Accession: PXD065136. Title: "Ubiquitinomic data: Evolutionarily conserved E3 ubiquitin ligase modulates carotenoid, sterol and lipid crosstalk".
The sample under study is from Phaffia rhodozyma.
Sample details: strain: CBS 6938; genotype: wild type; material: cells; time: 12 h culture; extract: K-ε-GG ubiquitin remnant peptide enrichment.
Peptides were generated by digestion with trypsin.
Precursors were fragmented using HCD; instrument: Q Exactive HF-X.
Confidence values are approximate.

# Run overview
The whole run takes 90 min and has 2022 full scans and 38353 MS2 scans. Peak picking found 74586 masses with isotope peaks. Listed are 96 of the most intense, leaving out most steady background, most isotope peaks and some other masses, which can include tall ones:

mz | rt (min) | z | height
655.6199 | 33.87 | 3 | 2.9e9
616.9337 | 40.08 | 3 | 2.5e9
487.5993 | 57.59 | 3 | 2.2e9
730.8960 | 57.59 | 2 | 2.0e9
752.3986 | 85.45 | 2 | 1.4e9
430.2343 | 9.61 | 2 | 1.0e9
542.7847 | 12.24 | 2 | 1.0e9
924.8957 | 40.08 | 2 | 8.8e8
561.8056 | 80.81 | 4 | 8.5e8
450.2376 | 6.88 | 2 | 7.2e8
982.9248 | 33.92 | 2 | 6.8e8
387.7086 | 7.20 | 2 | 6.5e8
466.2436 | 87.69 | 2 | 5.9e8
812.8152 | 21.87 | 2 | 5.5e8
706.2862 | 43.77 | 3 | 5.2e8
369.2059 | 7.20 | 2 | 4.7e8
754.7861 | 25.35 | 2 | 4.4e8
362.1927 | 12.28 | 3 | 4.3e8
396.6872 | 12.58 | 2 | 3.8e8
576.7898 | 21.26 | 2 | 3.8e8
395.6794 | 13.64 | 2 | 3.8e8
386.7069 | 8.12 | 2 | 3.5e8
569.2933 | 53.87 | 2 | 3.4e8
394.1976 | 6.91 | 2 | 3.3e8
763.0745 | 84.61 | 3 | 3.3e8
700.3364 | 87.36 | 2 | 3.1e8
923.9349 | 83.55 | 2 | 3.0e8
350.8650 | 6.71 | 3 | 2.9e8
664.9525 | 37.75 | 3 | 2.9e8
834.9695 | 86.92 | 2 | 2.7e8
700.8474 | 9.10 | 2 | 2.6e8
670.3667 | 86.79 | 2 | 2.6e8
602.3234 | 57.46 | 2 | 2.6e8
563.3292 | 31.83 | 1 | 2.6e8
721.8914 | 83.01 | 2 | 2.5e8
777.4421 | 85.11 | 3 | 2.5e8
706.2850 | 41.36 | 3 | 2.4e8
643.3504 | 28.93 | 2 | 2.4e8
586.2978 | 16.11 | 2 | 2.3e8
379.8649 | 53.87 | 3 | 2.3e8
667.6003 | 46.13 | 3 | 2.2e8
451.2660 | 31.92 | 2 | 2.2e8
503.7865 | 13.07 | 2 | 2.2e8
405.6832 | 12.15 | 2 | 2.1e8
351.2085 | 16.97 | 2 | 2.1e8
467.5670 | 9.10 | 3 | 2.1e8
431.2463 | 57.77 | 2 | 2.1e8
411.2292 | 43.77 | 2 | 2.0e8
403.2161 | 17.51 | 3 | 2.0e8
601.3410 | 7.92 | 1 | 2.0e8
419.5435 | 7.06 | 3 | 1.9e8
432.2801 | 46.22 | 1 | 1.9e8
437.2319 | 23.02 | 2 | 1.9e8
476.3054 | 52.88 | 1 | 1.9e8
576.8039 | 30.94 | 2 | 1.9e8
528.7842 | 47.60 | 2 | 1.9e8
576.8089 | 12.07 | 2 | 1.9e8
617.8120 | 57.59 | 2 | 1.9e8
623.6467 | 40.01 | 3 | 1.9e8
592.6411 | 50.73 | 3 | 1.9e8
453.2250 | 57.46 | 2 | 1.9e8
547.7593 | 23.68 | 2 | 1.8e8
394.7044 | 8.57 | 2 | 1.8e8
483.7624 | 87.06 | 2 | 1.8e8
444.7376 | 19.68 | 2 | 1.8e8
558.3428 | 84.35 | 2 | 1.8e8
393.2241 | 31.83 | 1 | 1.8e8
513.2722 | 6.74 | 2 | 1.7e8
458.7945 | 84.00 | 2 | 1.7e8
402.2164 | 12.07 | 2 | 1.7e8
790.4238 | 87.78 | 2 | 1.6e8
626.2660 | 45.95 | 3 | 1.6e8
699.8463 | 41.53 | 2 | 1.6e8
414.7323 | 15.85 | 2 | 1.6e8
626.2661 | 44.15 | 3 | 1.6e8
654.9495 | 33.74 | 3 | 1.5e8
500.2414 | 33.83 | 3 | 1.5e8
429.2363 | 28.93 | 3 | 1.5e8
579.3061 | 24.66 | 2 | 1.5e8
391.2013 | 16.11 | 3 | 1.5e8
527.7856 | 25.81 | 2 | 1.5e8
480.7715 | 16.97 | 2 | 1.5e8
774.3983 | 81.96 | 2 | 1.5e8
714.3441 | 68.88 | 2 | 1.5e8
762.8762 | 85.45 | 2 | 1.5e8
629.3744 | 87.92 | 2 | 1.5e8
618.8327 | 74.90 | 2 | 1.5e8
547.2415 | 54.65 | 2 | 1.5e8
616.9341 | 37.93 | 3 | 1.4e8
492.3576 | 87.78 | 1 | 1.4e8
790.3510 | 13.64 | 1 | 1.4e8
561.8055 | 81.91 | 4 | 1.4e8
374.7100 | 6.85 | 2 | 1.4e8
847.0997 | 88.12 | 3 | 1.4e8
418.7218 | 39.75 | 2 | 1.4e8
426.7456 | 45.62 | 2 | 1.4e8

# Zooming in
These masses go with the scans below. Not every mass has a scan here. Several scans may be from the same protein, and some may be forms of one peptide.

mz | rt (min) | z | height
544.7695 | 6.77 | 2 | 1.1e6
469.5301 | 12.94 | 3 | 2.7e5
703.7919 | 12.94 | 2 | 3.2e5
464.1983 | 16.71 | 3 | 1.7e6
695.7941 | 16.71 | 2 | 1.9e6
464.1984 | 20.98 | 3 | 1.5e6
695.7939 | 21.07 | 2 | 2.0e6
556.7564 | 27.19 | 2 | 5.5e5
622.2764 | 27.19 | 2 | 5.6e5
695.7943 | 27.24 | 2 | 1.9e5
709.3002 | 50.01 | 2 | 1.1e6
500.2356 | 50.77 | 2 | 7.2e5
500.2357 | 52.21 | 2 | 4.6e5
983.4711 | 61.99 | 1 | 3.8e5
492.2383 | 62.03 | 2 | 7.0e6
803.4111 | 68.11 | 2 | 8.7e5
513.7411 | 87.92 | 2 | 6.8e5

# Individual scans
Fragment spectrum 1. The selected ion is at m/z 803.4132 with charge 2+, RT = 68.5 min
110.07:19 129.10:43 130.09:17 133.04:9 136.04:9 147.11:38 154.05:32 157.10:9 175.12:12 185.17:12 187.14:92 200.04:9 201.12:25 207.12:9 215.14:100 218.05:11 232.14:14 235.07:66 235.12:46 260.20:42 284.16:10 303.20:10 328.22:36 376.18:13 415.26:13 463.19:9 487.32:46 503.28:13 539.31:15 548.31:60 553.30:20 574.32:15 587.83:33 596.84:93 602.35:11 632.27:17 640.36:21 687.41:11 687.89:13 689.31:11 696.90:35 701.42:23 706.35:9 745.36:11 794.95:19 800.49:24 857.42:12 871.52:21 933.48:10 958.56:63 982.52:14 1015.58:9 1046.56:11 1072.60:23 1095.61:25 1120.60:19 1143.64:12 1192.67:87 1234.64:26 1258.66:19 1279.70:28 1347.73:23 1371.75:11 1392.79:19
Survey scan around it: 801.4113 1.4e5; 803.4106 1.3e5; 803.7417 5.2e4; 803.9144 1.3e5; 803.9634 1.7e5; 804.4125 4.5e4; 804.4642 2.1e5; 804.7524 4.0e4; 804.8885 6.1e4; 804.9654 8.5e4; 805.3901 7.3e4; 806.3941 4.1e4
What each peak is:
mz,ion
147.11,y1 +K
303.20,y3 +GV
503.28,y5 +AE
574.32,y6 +A
687.41,y7 +I
800.49,y8 +I
1015.58,y10 +SQ
1072.60,y11 +G
1143.64,y12 +A
1258.66,y13 +D
1371.75,y14 +I
235.07,b2 +SM(ox)
463.19,b4 +ID
129.10,y1-H2O
130.09,y1-NH3
284.16,b3-CH4SO
Leading candidate: SM(ox)IDAGSQIIAAEGVK
Confidence: confident, 99%
Protein: ADP/ATP translocase (A0A0F7SX68, Phaffia rhodozyma)

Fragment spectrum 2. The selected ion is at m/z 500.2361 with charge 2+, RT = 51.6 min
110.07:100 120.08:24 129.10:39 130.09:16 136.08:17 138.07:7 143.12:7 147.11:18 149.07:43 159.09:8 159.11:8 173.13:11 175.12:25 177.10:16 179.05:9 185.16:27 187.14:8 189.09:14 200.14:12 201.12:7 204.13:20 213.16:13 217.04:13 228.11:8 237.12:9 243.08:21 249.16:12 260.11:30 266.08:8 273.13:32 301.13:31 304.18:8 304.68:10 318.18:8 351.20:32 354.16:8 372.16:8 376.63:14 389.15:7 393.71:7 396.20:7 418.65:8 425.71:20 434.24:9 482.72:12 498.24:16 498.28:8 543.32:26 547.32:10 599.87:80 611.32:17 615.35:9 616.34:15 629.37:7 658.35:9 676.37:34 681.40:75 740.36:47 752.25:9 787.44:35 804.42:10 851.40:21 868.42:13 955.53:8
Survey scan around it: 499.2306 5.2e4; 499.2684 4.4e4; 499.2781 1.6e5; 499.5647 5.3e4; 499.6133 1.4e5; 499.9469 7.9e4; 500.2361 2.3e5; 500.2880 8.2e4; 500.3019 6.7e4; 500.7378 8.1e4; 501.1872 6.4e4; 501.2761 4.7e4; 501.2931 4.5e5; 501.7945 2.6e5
What each peak is:
mz,ion
147.11,y1 +K
204.13,y2 +G
351.20,y3 +F
498.24,y4 +M(ox)
611.32,y5 +L
740.36,y6 +E
868.42,y7 +Q
260.11,b2 +MQ
389.15,b3 +E
129.10,y1-H2O
130.09,y1-NH3
434.24,y4-CH4SO
547.32,y5-CH4SO
676.37,y6-CH4SO
804.42,y7-CH4SO
851.40,y7-NH3
425.71,y7-H2O++
243.08,b2-NH3
120.08,imm(F)
Leading candidate: MQELM(ox)FGK
Confidence: confident, 99%
Protein: ADP/ATP translocase (A0A0F7SX68, Phaffia rhodozyma)

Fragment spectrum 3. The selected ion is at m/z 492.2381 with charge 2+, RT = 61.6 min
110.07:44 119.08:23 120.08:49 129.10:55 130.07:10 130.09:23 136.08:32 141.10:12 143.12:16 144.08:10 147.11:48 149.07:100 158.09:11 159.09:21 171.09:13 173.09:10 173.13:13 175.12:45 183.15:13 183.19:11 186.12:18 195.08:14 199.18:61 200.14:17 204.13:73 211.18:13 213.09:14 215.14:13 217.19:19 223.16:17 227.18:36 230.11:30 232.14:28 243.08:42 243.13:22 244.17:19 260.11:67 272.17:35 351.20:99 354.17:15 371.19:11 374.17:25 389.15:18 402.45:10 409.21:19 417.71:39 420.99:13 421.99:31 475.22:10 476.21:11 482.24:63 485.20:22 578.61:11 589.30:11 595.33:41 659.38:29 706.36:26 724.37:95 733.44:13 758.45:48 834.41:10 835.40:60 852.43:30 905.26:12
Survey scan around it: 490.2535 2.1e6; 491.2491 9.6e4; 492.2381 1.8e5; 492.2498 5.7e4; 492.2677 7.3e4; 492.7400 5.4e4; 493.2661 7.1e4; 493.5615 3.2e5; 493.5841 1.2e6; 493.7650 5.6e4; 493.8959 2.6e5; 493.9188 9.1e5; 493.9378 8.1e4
Against scan 2, the neutral mass is about 16.00 Da lighter. Recurring here: that scan's b2, b3, y1, y2 and y3. Shifted by that mass: scan 2's y4 to 482.24, y5 to 595.33, y6 to 724.37, y7 to 852.43.
What each peak is:
mz,ion
147.11,y1 +K
204.13,y2 +G
351.20,y3 +F
482.24,y4 +M
595.33,y5 +L
724.37,y6 +E
852.43,y7 +Q
260.11,b2 +MQ
389.15,b3 +E
129.10,y1-H2O
130.09,y1-NH3
186.12,y2-H2O
706.36,y6-H2O
834.41,y7-H2O
835.40,y7-NH3
417.71,y7-H2O++
243.08,b2-NH3
485.20,b4-NH3
215.14,internal EL-CO
243.13,internal EL
371.19,internal QEL
374.17,internal ELM
120.08,imm(F)
Leading candidate: MQELMFGK
Confidence: confident, 99%
Protein: ADP/ATP translocase (A0A0F7SX68, Phaffia rhodozyma)

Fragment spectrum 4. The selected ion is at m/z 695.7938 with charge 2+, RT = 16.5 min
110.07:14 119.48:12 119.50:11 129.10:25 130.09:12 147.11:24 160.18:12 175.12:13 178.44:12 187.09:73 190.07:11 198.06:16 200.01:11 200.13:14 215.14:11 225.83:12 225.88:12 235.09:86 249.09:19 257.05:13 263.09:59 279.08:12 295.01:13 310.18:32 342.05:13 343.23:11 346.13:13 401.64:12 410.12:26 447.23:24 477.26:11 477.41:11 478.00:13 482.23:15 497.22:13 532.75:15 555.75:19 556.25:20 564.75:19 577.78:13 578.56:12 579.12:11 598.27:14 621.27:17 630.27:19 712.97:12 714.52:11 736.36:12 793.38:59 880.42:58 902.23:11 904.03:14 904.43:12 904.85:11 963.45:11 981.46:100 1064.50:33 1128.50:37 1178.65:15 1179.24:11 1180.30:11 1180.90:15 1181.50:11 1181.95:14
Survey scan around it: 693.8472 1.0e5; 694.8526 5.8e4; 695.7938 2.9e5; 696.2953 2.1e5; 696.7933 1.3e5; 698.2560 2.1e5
What each peak is:
mz,ion
147.11,y1 +K
310.18,y2 +Y
447.23,y3 +H
736.36,y6 +STT
793.38,y7 +G
880.42,y8 +S
981.46,y9 +T
1128.50,y10 +M(ox)
564.75,y10++
630.27,y11++ +M
263.09,b2 +MM
410.12,b3 +M(ox)
129.10,y1-H2O
130.09,y1-NH3
963.45,y9-H2O
482.23,y9-H2O++
1064.50,y10-CH4SO
532.75,y10-CH4SO++
555.75,y10-H2O++
598.27,y11-CH4SO++
621.27,y11-H2O++
346.13,b3-CH4SO
235.09,a2
249.09,internal M(ox)T
279.08,internal MM(ox)
110.07,imm(H)
556.25,y10-H2O++ 13C
Leading candidate: MMM(ox)TSGSTTHYK
Confidence: confident, 99%
Protein: ADP/ATP translocase (A0A0F7SX68, Phaffia rhodozyma)

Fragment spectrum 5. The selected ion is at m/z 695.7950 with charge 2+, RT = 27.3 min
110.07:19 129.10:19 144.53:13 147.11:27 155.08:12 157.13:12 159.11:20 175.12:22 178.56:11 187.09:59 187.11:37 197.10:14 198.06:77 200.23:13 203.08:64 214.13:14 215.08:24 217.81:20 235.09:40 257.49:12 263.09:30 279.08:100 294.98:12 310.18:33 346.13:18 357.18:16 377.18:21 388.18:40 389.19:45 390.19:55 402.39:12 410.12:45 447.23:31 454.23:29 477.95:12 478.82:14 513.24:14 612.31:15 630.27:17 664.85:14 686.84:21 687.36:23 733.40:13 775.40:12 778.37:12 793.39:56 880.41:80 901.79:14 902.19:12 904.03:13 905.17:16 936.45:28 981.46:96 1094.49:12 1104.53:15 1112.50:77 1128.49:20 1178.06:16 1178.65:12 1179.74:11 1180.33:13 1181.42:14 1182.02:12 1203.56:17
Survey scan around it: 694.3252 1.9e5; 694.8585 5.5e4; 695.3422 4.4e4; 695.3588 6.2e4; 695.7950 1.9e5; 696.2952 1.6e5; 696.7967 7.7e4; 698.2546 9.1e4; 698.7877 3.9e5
The same precursor as scan 4, but 11 min later. A modification may sit on another residue here, which would move the fragments between the two sites. Recurring here: scan 4's b3, y1, y2, y3, y7, y8, y9 and y11++.
What each peak is:
mz,ion
147.11,y1 +K
310.18,y2 +Y
447.23,y3 +H
793.39,y7
880.41,y8 +S
981.46,y9 +T
1112.50,y10 +M
630.27,y11++ +M(ox)
279.08,b2 +MM(ox)
410.12,b3 +M
129.10,y1-H2O
1094.49,y10-H2O
215.08,b2-CH4SO
346.13,b3-CH4SO
110.07,imm(H)
Leading candidate: MM(ox)MTSGSTTHYK
Confidence: likely, 80%
Could also be: M(ox)MMTSGSTTHYK (unlikely, 15%)
Too few site-determining ions to place the modification firmly.
Protein: ADP/ATP translocase (A0A0F7SX68, Phaffia rhodozyma)

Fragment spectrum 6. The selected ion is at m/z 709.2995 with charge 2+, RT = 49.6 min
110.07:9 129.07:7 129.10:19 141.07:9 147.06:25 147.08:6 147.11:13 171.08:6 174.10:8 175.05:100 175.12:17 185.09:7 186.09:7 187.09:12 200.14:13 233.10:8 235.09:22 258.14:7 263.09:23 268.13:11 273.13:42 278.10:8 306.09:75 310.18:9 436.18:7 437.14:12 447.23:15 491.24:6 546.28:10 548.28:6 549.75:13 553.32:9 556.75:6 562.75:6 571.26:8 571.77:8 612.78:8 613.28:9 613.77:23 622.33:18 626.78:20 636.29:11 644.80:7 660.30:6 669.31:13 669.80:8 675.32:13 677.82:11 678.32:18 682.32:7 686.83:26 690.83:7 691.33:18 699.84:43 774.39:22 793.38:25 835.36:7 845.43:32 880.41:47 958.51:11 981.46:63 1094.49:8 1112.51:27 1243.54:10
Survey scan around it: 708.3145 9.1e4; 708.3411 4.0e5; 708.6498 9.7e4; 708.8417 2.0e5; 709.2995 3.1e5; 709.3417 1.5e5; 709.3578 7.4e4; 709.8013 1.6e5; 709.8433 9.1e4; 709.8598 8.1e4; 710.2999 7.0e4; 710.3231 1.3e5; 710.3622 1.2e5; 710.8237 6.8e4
Against scan 4, the neutral mass is about 27.01 Da heavier. Shared peaks include that scan's y1, y2, y3, y7, y8 and y9. Shifted by that mass: that scan's b3 to 437.14.
What each peak is:
mz,ion
147.11,y1 +K
310.18,y2 +Y
447.23,y3 +H
548.28,y4 +T
793.38,y7 +GST
880.41,y8 +S
981.46,y9 +T
491.24,y9++
1112.51,y10 +M
556.75,y10++
1243.54,y11 +M
175.05,b1 +(carb)-M
306.09,b2 +M
437.14,b3 +M
129.10,y1-H2O
1094.49,y10-H2O
613.28,y11-H2O++
147.06,a1
278.10,a2
233.10,internal MT
235.09,internal MM-CO
263.09,internal MM
110.07,imm(H)
Leading candidate: (carb)-MMMTSGSTTHYK
Confidence: probable, 85%
Protein: ADP/ATP translocase (A0A0F7SX68, Phaffia rhodozyma)

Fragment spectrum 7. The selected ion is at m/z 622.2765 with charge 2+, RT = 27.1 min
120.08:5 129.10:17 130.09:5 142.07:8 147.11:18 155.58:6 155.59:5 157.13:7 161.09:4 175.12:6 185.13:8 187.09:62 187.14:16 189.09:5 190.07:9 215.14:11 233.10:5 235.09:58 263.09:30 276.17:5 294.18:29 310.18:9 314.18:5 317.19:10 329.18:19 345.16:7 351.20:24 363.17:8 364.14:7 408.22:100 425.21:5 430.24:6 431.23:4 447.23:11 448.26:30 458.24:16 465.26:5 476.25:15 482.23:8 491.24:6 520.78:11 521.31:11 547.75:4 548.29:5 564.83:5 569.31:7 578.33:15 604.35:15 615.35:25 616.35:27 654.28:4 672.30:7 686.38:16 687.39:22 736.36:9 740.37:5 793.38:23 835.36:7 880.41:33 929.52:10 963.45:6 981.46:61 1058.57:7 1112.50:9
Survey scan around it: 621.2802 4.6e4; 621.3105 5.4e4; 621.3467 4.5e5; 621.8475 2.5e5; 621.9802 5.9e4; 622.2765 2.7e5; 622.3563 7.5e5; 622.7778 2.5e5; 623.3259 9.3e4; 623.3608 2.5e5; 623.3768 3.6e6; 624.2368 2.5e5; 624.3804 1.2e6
Compared with scan 4, this peptide measures about 147.03 Da lighter. The peaks in common include that scan's b2, y1, y2, y3, y6, y7, y8 and y9. Shifted by that mass, divided by the ion's charge: that scan's y10++ to 491.24 (y9++ here).
What each peak is:
mz,ion
147.11,y1 +K
310.18,y2 +Y
447.23,y3 +H
548.29,y4 +T
736.36,y6 +ST
793.38,y7 +G
880.41,y8 +S
981.46,y9 +T
491.24,y9++
1112.50,y10 +M
263.09,b2 +MM
364.14,b3 +T
129.10,y1-H2O
130.09,y1-NH3
963.45,y9-H2O
482.23,y9-H2O++
547.75,y10-H2O++
235.09,a2
Leading candidate: MMTSGSTTHYK
Confidence: confident, 99%
Protein: ADP/ATP translocase (A0A0F7SX68, Phaffia rhodozyma)

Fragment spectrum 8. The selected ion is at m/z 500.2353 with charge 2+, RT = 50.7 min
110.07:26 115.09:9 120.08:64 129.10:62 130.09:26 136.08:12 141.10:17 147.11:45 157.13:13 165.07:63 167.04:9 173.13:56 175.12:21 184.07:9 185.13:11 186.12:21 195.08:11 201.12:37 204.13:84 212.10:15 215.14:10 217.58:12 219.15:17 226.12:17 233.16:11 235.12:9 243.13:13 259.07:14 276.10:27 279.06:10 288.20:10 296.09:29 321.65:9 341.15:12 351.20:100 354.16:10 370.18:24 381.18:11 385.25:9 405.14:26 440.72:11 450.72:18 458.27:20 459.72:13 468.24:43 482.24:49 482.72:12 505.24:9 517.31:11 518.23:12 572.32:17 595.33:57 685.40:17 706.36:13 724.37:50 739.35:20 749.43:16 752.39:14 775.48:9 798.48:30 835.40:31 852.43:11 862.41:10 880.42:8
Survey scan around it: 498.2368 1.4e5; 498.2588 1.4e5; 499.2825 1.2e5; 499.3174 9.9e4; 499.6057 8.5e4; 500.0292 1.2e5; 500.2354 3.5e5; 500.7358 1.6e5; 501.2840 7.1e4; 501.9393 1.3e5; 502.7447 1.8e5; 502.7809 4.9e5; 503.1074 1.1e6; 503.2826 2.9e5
Same precursor as scan 2. A modification may sit on another residue here, which would move the fragments between the two sites. The peaks in common include that scan's y1, y2 and y3.
What each peak is:
mz,ion
147.11,y1 +K
204.13,y2 +G
351.20,y3 +F
482.24,y4 +M
595.33,y5 +L
724.37,y6 +E
852.43,y7 +Q
276.10,b2 +M(ox)Q
405.14,b3 +E
518.23,b4 +L
129.10,y1-H2O
130.09,y1-NH3
186.12,y2-H2O
706.36,y6-H2O
835.40,y7-NH3
212.10,b2-CH4SO
259.07,b2-NH3
341.15,b3-CH4SO
468.24,parent-CH4SO++
215.14,internal EL-CO
243.13,internal EL
120.08,imm(F)
Leading candidate: M(ox)QELMFGK
Confidence: confident, 99%
Protein: ADP/ATP translocase (A0A0F7SX68, Phaffia rhodozyma)

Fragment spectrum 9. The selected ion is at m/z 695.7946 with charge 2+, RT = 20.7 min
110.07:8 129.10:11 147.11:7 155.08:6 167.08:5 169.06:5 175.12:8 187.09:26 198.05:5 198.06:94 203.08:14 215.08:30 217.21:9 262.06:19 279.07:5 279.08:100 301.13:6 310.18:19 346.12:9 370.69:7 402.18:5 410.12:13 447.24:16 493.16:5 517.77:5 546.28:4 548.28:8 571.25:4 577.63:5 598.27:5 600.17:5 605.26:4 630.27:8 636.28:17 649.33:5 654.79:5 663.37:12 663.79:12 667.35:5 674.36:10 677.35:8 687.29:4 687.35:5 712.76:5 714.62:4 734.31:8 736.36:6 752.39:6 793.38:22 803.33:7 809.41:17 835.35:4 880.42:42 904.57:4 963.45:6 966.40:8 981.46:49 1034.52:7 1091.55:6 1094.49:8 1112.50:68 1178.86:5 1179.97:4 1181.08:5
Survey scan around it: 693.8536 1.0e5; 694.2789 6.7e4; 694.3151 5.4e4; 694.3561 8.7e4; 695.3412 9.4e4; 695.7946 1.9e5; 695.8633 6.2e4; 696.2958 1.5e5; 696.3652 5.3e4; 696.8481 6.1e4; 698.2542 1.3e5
The same precursor as scan 4, but 4 min later. A modification may sit on another residue here, which would move the fragments between the two sites. The peaks in common include scan 4's y1, y2, y3, y6, y7, y8, y9 and y11++.
What each peak is:
mz,ion
147.11,y1 +K
310.18,y2 +Y
447.24,y3 +H
548.28,y4 +T
649.33,y5 +T
736.36,y6 +S
793.38,y7 +G
880.42,y8 +S
981.46,y9 +T
1112.50,y10 +M
630.27,y11++ +M(ox)
279.08,b2 +MM(ox)
410.12,b3 +M
129.10,y1-H2O
963.45,y9-H2O
1094.49,y10-H2O
598.27,y11-CH4SO++
215.08,b2-CH4SO
346.12,b3-CH4SO
493.16,b4-H2O
663.79,parent-CH4SO++
301.13,internal HY
402.18,internal THY
110.07,imm(H)
Leading candidate: MM(ox)MTSGSTTHYK
Confidence: probable, 95%
Protein: ADP/ATP translocase (A0A0F7SX68, Phaffia rhodozyma)

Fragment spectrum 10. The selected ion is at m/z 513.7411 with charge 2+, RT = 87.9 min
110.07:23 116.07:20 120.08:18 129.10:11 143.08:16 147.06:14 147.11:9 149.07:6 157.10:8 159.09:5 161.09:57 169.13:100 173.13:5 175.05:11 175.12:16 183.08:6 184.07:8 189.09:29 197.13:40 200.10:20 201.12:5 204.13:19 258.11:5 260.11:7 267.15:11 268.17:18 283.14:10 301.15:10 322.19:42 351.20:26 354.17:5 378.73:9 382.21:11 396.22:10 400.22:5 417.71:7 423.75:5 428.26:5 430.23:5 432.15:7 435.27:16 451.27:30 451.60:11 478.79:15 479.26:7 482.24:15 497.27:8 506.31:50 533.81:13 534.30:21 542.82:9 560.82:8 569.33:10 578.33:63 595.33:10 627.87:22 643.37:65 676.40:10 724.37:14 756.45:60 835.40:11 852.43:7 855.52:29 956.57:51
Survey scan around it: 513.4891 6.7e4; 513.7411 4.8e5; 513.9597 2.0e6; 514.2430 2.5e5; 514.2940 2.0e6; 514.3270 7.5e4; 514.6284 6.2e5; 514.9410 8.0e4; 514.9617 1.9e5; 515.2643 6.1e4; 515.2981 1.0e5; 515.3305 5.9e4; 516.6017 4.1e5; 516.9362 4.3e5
What each peak is:
mz,ion
147.11,y1 +K
204.13,y2 +G
351.20,y3 +F
482.24,y4 +M
595.33,y5 +L
724.37,y6 +E
852.43,y7 +Q
175.05,b1 +(carb)-M
432.15,b3 +QE
129.10,y1-H2O
835.40,y7-NH3
417.71,y7-H2O++
147.06,a1
120.08,imm(F)
Leading candidate: (carb)-MQELMFGK
Confidence: possible, 40%
Protein: ADP/ATP translocase (A0A0F7SX68, Phaffia rhodozyma), if the peptide is right

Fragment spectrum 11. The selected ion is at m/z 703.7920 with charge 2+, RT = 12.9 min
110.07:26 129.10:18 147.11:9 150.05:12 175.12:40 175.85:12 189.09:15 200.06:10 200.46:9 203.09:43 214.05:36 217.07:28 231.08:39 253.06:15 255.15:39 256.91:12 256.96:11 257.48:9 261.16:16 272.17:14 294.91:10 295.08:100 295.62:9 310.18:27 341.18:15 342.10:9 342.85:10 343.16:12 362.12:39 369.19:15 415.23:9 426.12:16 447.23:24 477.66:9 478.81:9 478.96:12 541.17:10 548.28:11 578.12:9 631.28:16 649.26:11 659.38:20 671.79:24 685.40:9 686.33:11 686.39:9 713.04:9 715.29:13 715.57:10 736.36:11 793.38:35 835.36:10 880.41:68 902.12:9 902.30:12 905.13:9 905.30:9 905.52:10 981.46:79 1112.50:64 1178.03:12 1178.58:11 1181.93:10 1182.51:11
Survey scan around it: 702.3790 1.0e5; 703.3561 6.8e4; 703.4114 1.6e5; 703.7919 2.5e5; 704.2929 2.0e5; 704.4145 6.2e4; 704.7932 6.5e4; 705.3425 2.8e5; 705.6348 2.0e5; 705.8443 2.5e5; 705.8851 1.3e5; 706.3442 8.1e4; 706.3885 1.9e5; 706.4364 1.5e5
Relative to scan 9, this peptide measures about 15.99 Da heavier. Recurring here: scan 9's y2, y3, y4, y6, y7, y8, y9 and y10. Shifted by that mass: that scan's b2 to 295.08, b3 to 426.12.
What each peak is:
mz,ion
147.11,y1 +K
310.18,y2 +Y
447.23,y3 +H
548.28,y4 +T
736.36,y6 +ST
793.38,y7 +G
880.41,y8 +S
981.46,y9 +T
1112.50,y10 +M
295.08,b2 +M(ox)M(ox)
426.12,b3 +M
129.10,y1-H2O
231.08,b2-CH4SO
362.12,b3-CH4SO
671.79,parent-CH4SO++
110.07,imm(H)
Leading candidate: M(ox)M(ox)MTSGSTTHYK
Confidence: confident, 99%
Protein: ADP/ATP translocase (A0A0F7SX68, Phaffia rhodozyma)

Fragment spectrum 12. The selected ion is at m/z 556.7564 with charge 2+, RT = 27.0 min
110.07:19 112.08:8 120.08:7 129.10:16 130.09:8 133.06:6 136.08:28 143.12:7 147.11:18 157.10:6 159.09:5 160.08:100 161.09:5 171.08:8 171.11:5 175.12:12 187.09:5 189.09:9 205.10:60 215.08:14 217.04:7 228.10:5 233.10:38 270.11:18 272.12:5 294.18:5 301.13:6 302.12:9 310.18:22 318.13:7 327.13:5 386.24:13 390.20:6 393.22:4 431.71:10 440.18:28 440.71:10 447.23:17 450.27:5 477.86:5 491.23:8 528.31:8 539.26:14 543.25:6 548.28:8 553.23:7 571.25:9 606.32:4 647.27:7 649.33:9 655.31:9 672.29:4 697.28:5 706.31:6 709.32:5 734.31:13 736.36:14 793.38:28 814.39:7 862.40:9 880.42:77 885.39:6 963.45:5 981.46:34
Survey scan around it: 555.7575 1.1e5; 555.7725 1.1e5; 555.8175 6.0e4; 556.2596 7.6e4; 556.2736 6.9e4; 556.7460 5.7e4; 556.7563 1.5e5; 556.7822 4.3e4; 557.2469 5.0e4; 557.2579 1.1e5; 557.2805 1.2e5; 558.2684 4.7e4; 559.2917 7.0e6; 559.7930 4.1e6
Against scan 7, this peptide measures about 131.04 Da lighter. The two peak together, so the shorter may have broken off the longer in the ion source. Shared peaks include that scan's y2, y3, y4, y6, y7, y8, y9 and y9++. Moved by the same mass: that scan's b3 to 233.10 (b2 here).
What each peak is:
mz,ion
147.11,y1 +K
310.18,y2 +Y
447.23,y3 +H
548.28,y4 +T
649.33,y5 +T
736.36,y6 +S
793.38,y7 +G
880.42,y8 +S
440.71,y8++
981.46,y9 +T
491.23,y9++
233.10,b2 +MT
129.10,y1-H2O
130.09,y1-NH3
862.40,y8-H2O
431.71,y8-H2O++
963.45,y9-H2O
215.08,b2-H2O
302.12,b3-H2O
205.10,a2
161.09,internal TS-CO
171.08,internal TS-H2O
189.09,internal TS
301.13,internal HY
110.07,imm(H)
136.08,imm(Y)
Leading candidate: MTSGSTTHYK
Confidence: confident, 99%
Protein: ADP/ATP translocase (A0A0F7SX68, Phaffia rhodozyma)

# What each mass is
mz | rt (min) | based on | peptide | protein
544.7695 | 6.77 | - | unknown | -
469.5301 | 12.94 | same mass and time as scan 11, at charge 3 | M(ox)M(ox)MTSGSTTHYK | ADP/ATP translocase (A0A0F7SX68)
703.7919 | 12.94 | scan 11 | M(ox)M(ox)MTSGSTTHYK | ADP/ATP translocase (A0A0F7SX68)
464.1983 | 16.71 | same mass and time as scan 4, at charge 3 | MMM(ox)TSGSTTHYK | ADP/ATP translocase (A0A0F7SX68)
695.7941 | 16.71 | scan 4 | MMM(ox)TSGSTTHYK | ADP/ATP translocase (A0A0F7SX68)
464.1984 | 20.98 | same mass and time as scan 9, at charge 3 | MM(ox)MTSGSTTHYK | ADP/ATP translocase (A0A0F7SX68)
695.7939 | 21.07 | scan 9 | MM(ox)MTSGSTTHYK | ADP/ATP translocase (A0A0F7SX68)
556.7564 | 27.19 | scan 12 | MTSGSTTHYK | ADP/ATP translocase (A0A0F7SX68)
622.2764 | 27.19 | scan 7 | MMTSGSTTHYK | ADP/ATP translocase (A0A0F7SX68)
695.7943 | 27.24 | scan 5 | MM(ox)MTSGSTTHYK (site uncertain) | ADP/ATP translocase (A0A0F7SX68)
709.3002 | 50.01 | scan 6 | (carb)-MMMTSGSTTHYK | ADP/ATP translocase (A0A0F7SX68)
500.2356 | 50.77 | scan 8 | M(ox)QELMFGK | ADP/ATP translocase (A0A0F7SX68)
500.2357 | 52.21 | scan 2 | MQELM(ox)FGK | ADP/ATP translocase (A0A0F7SX68)
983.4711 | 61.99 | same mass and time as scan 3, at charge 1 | MQELMFGK | ADP/ATP translocase (A0A0F7SX68)
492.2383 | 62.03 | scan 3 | MQELMFGK | ADP/ATP translocase (A0A0F7SX68)
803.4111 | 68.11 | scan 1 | SM(ox)IDAGSQIIAAEGVK | ADP/ATP translocase (A0A0F7SX68)
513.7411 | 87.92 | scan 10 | (carb)-MQELMFGK (only a guess) | ADP/ATP translocase (A0A0F7SX68), if the peptide is right

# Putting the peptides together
- Scans 1, 2, 3, 4, 5, 6, 7, 8, 9, 11 and 12: 5 peptides of ADP/ATP translocase (A0A0F7SX68, Phaffia rhodozyma). These scans cover residues 244-271 and 297-304 of its 310 residues. Scan 10 may belong here too.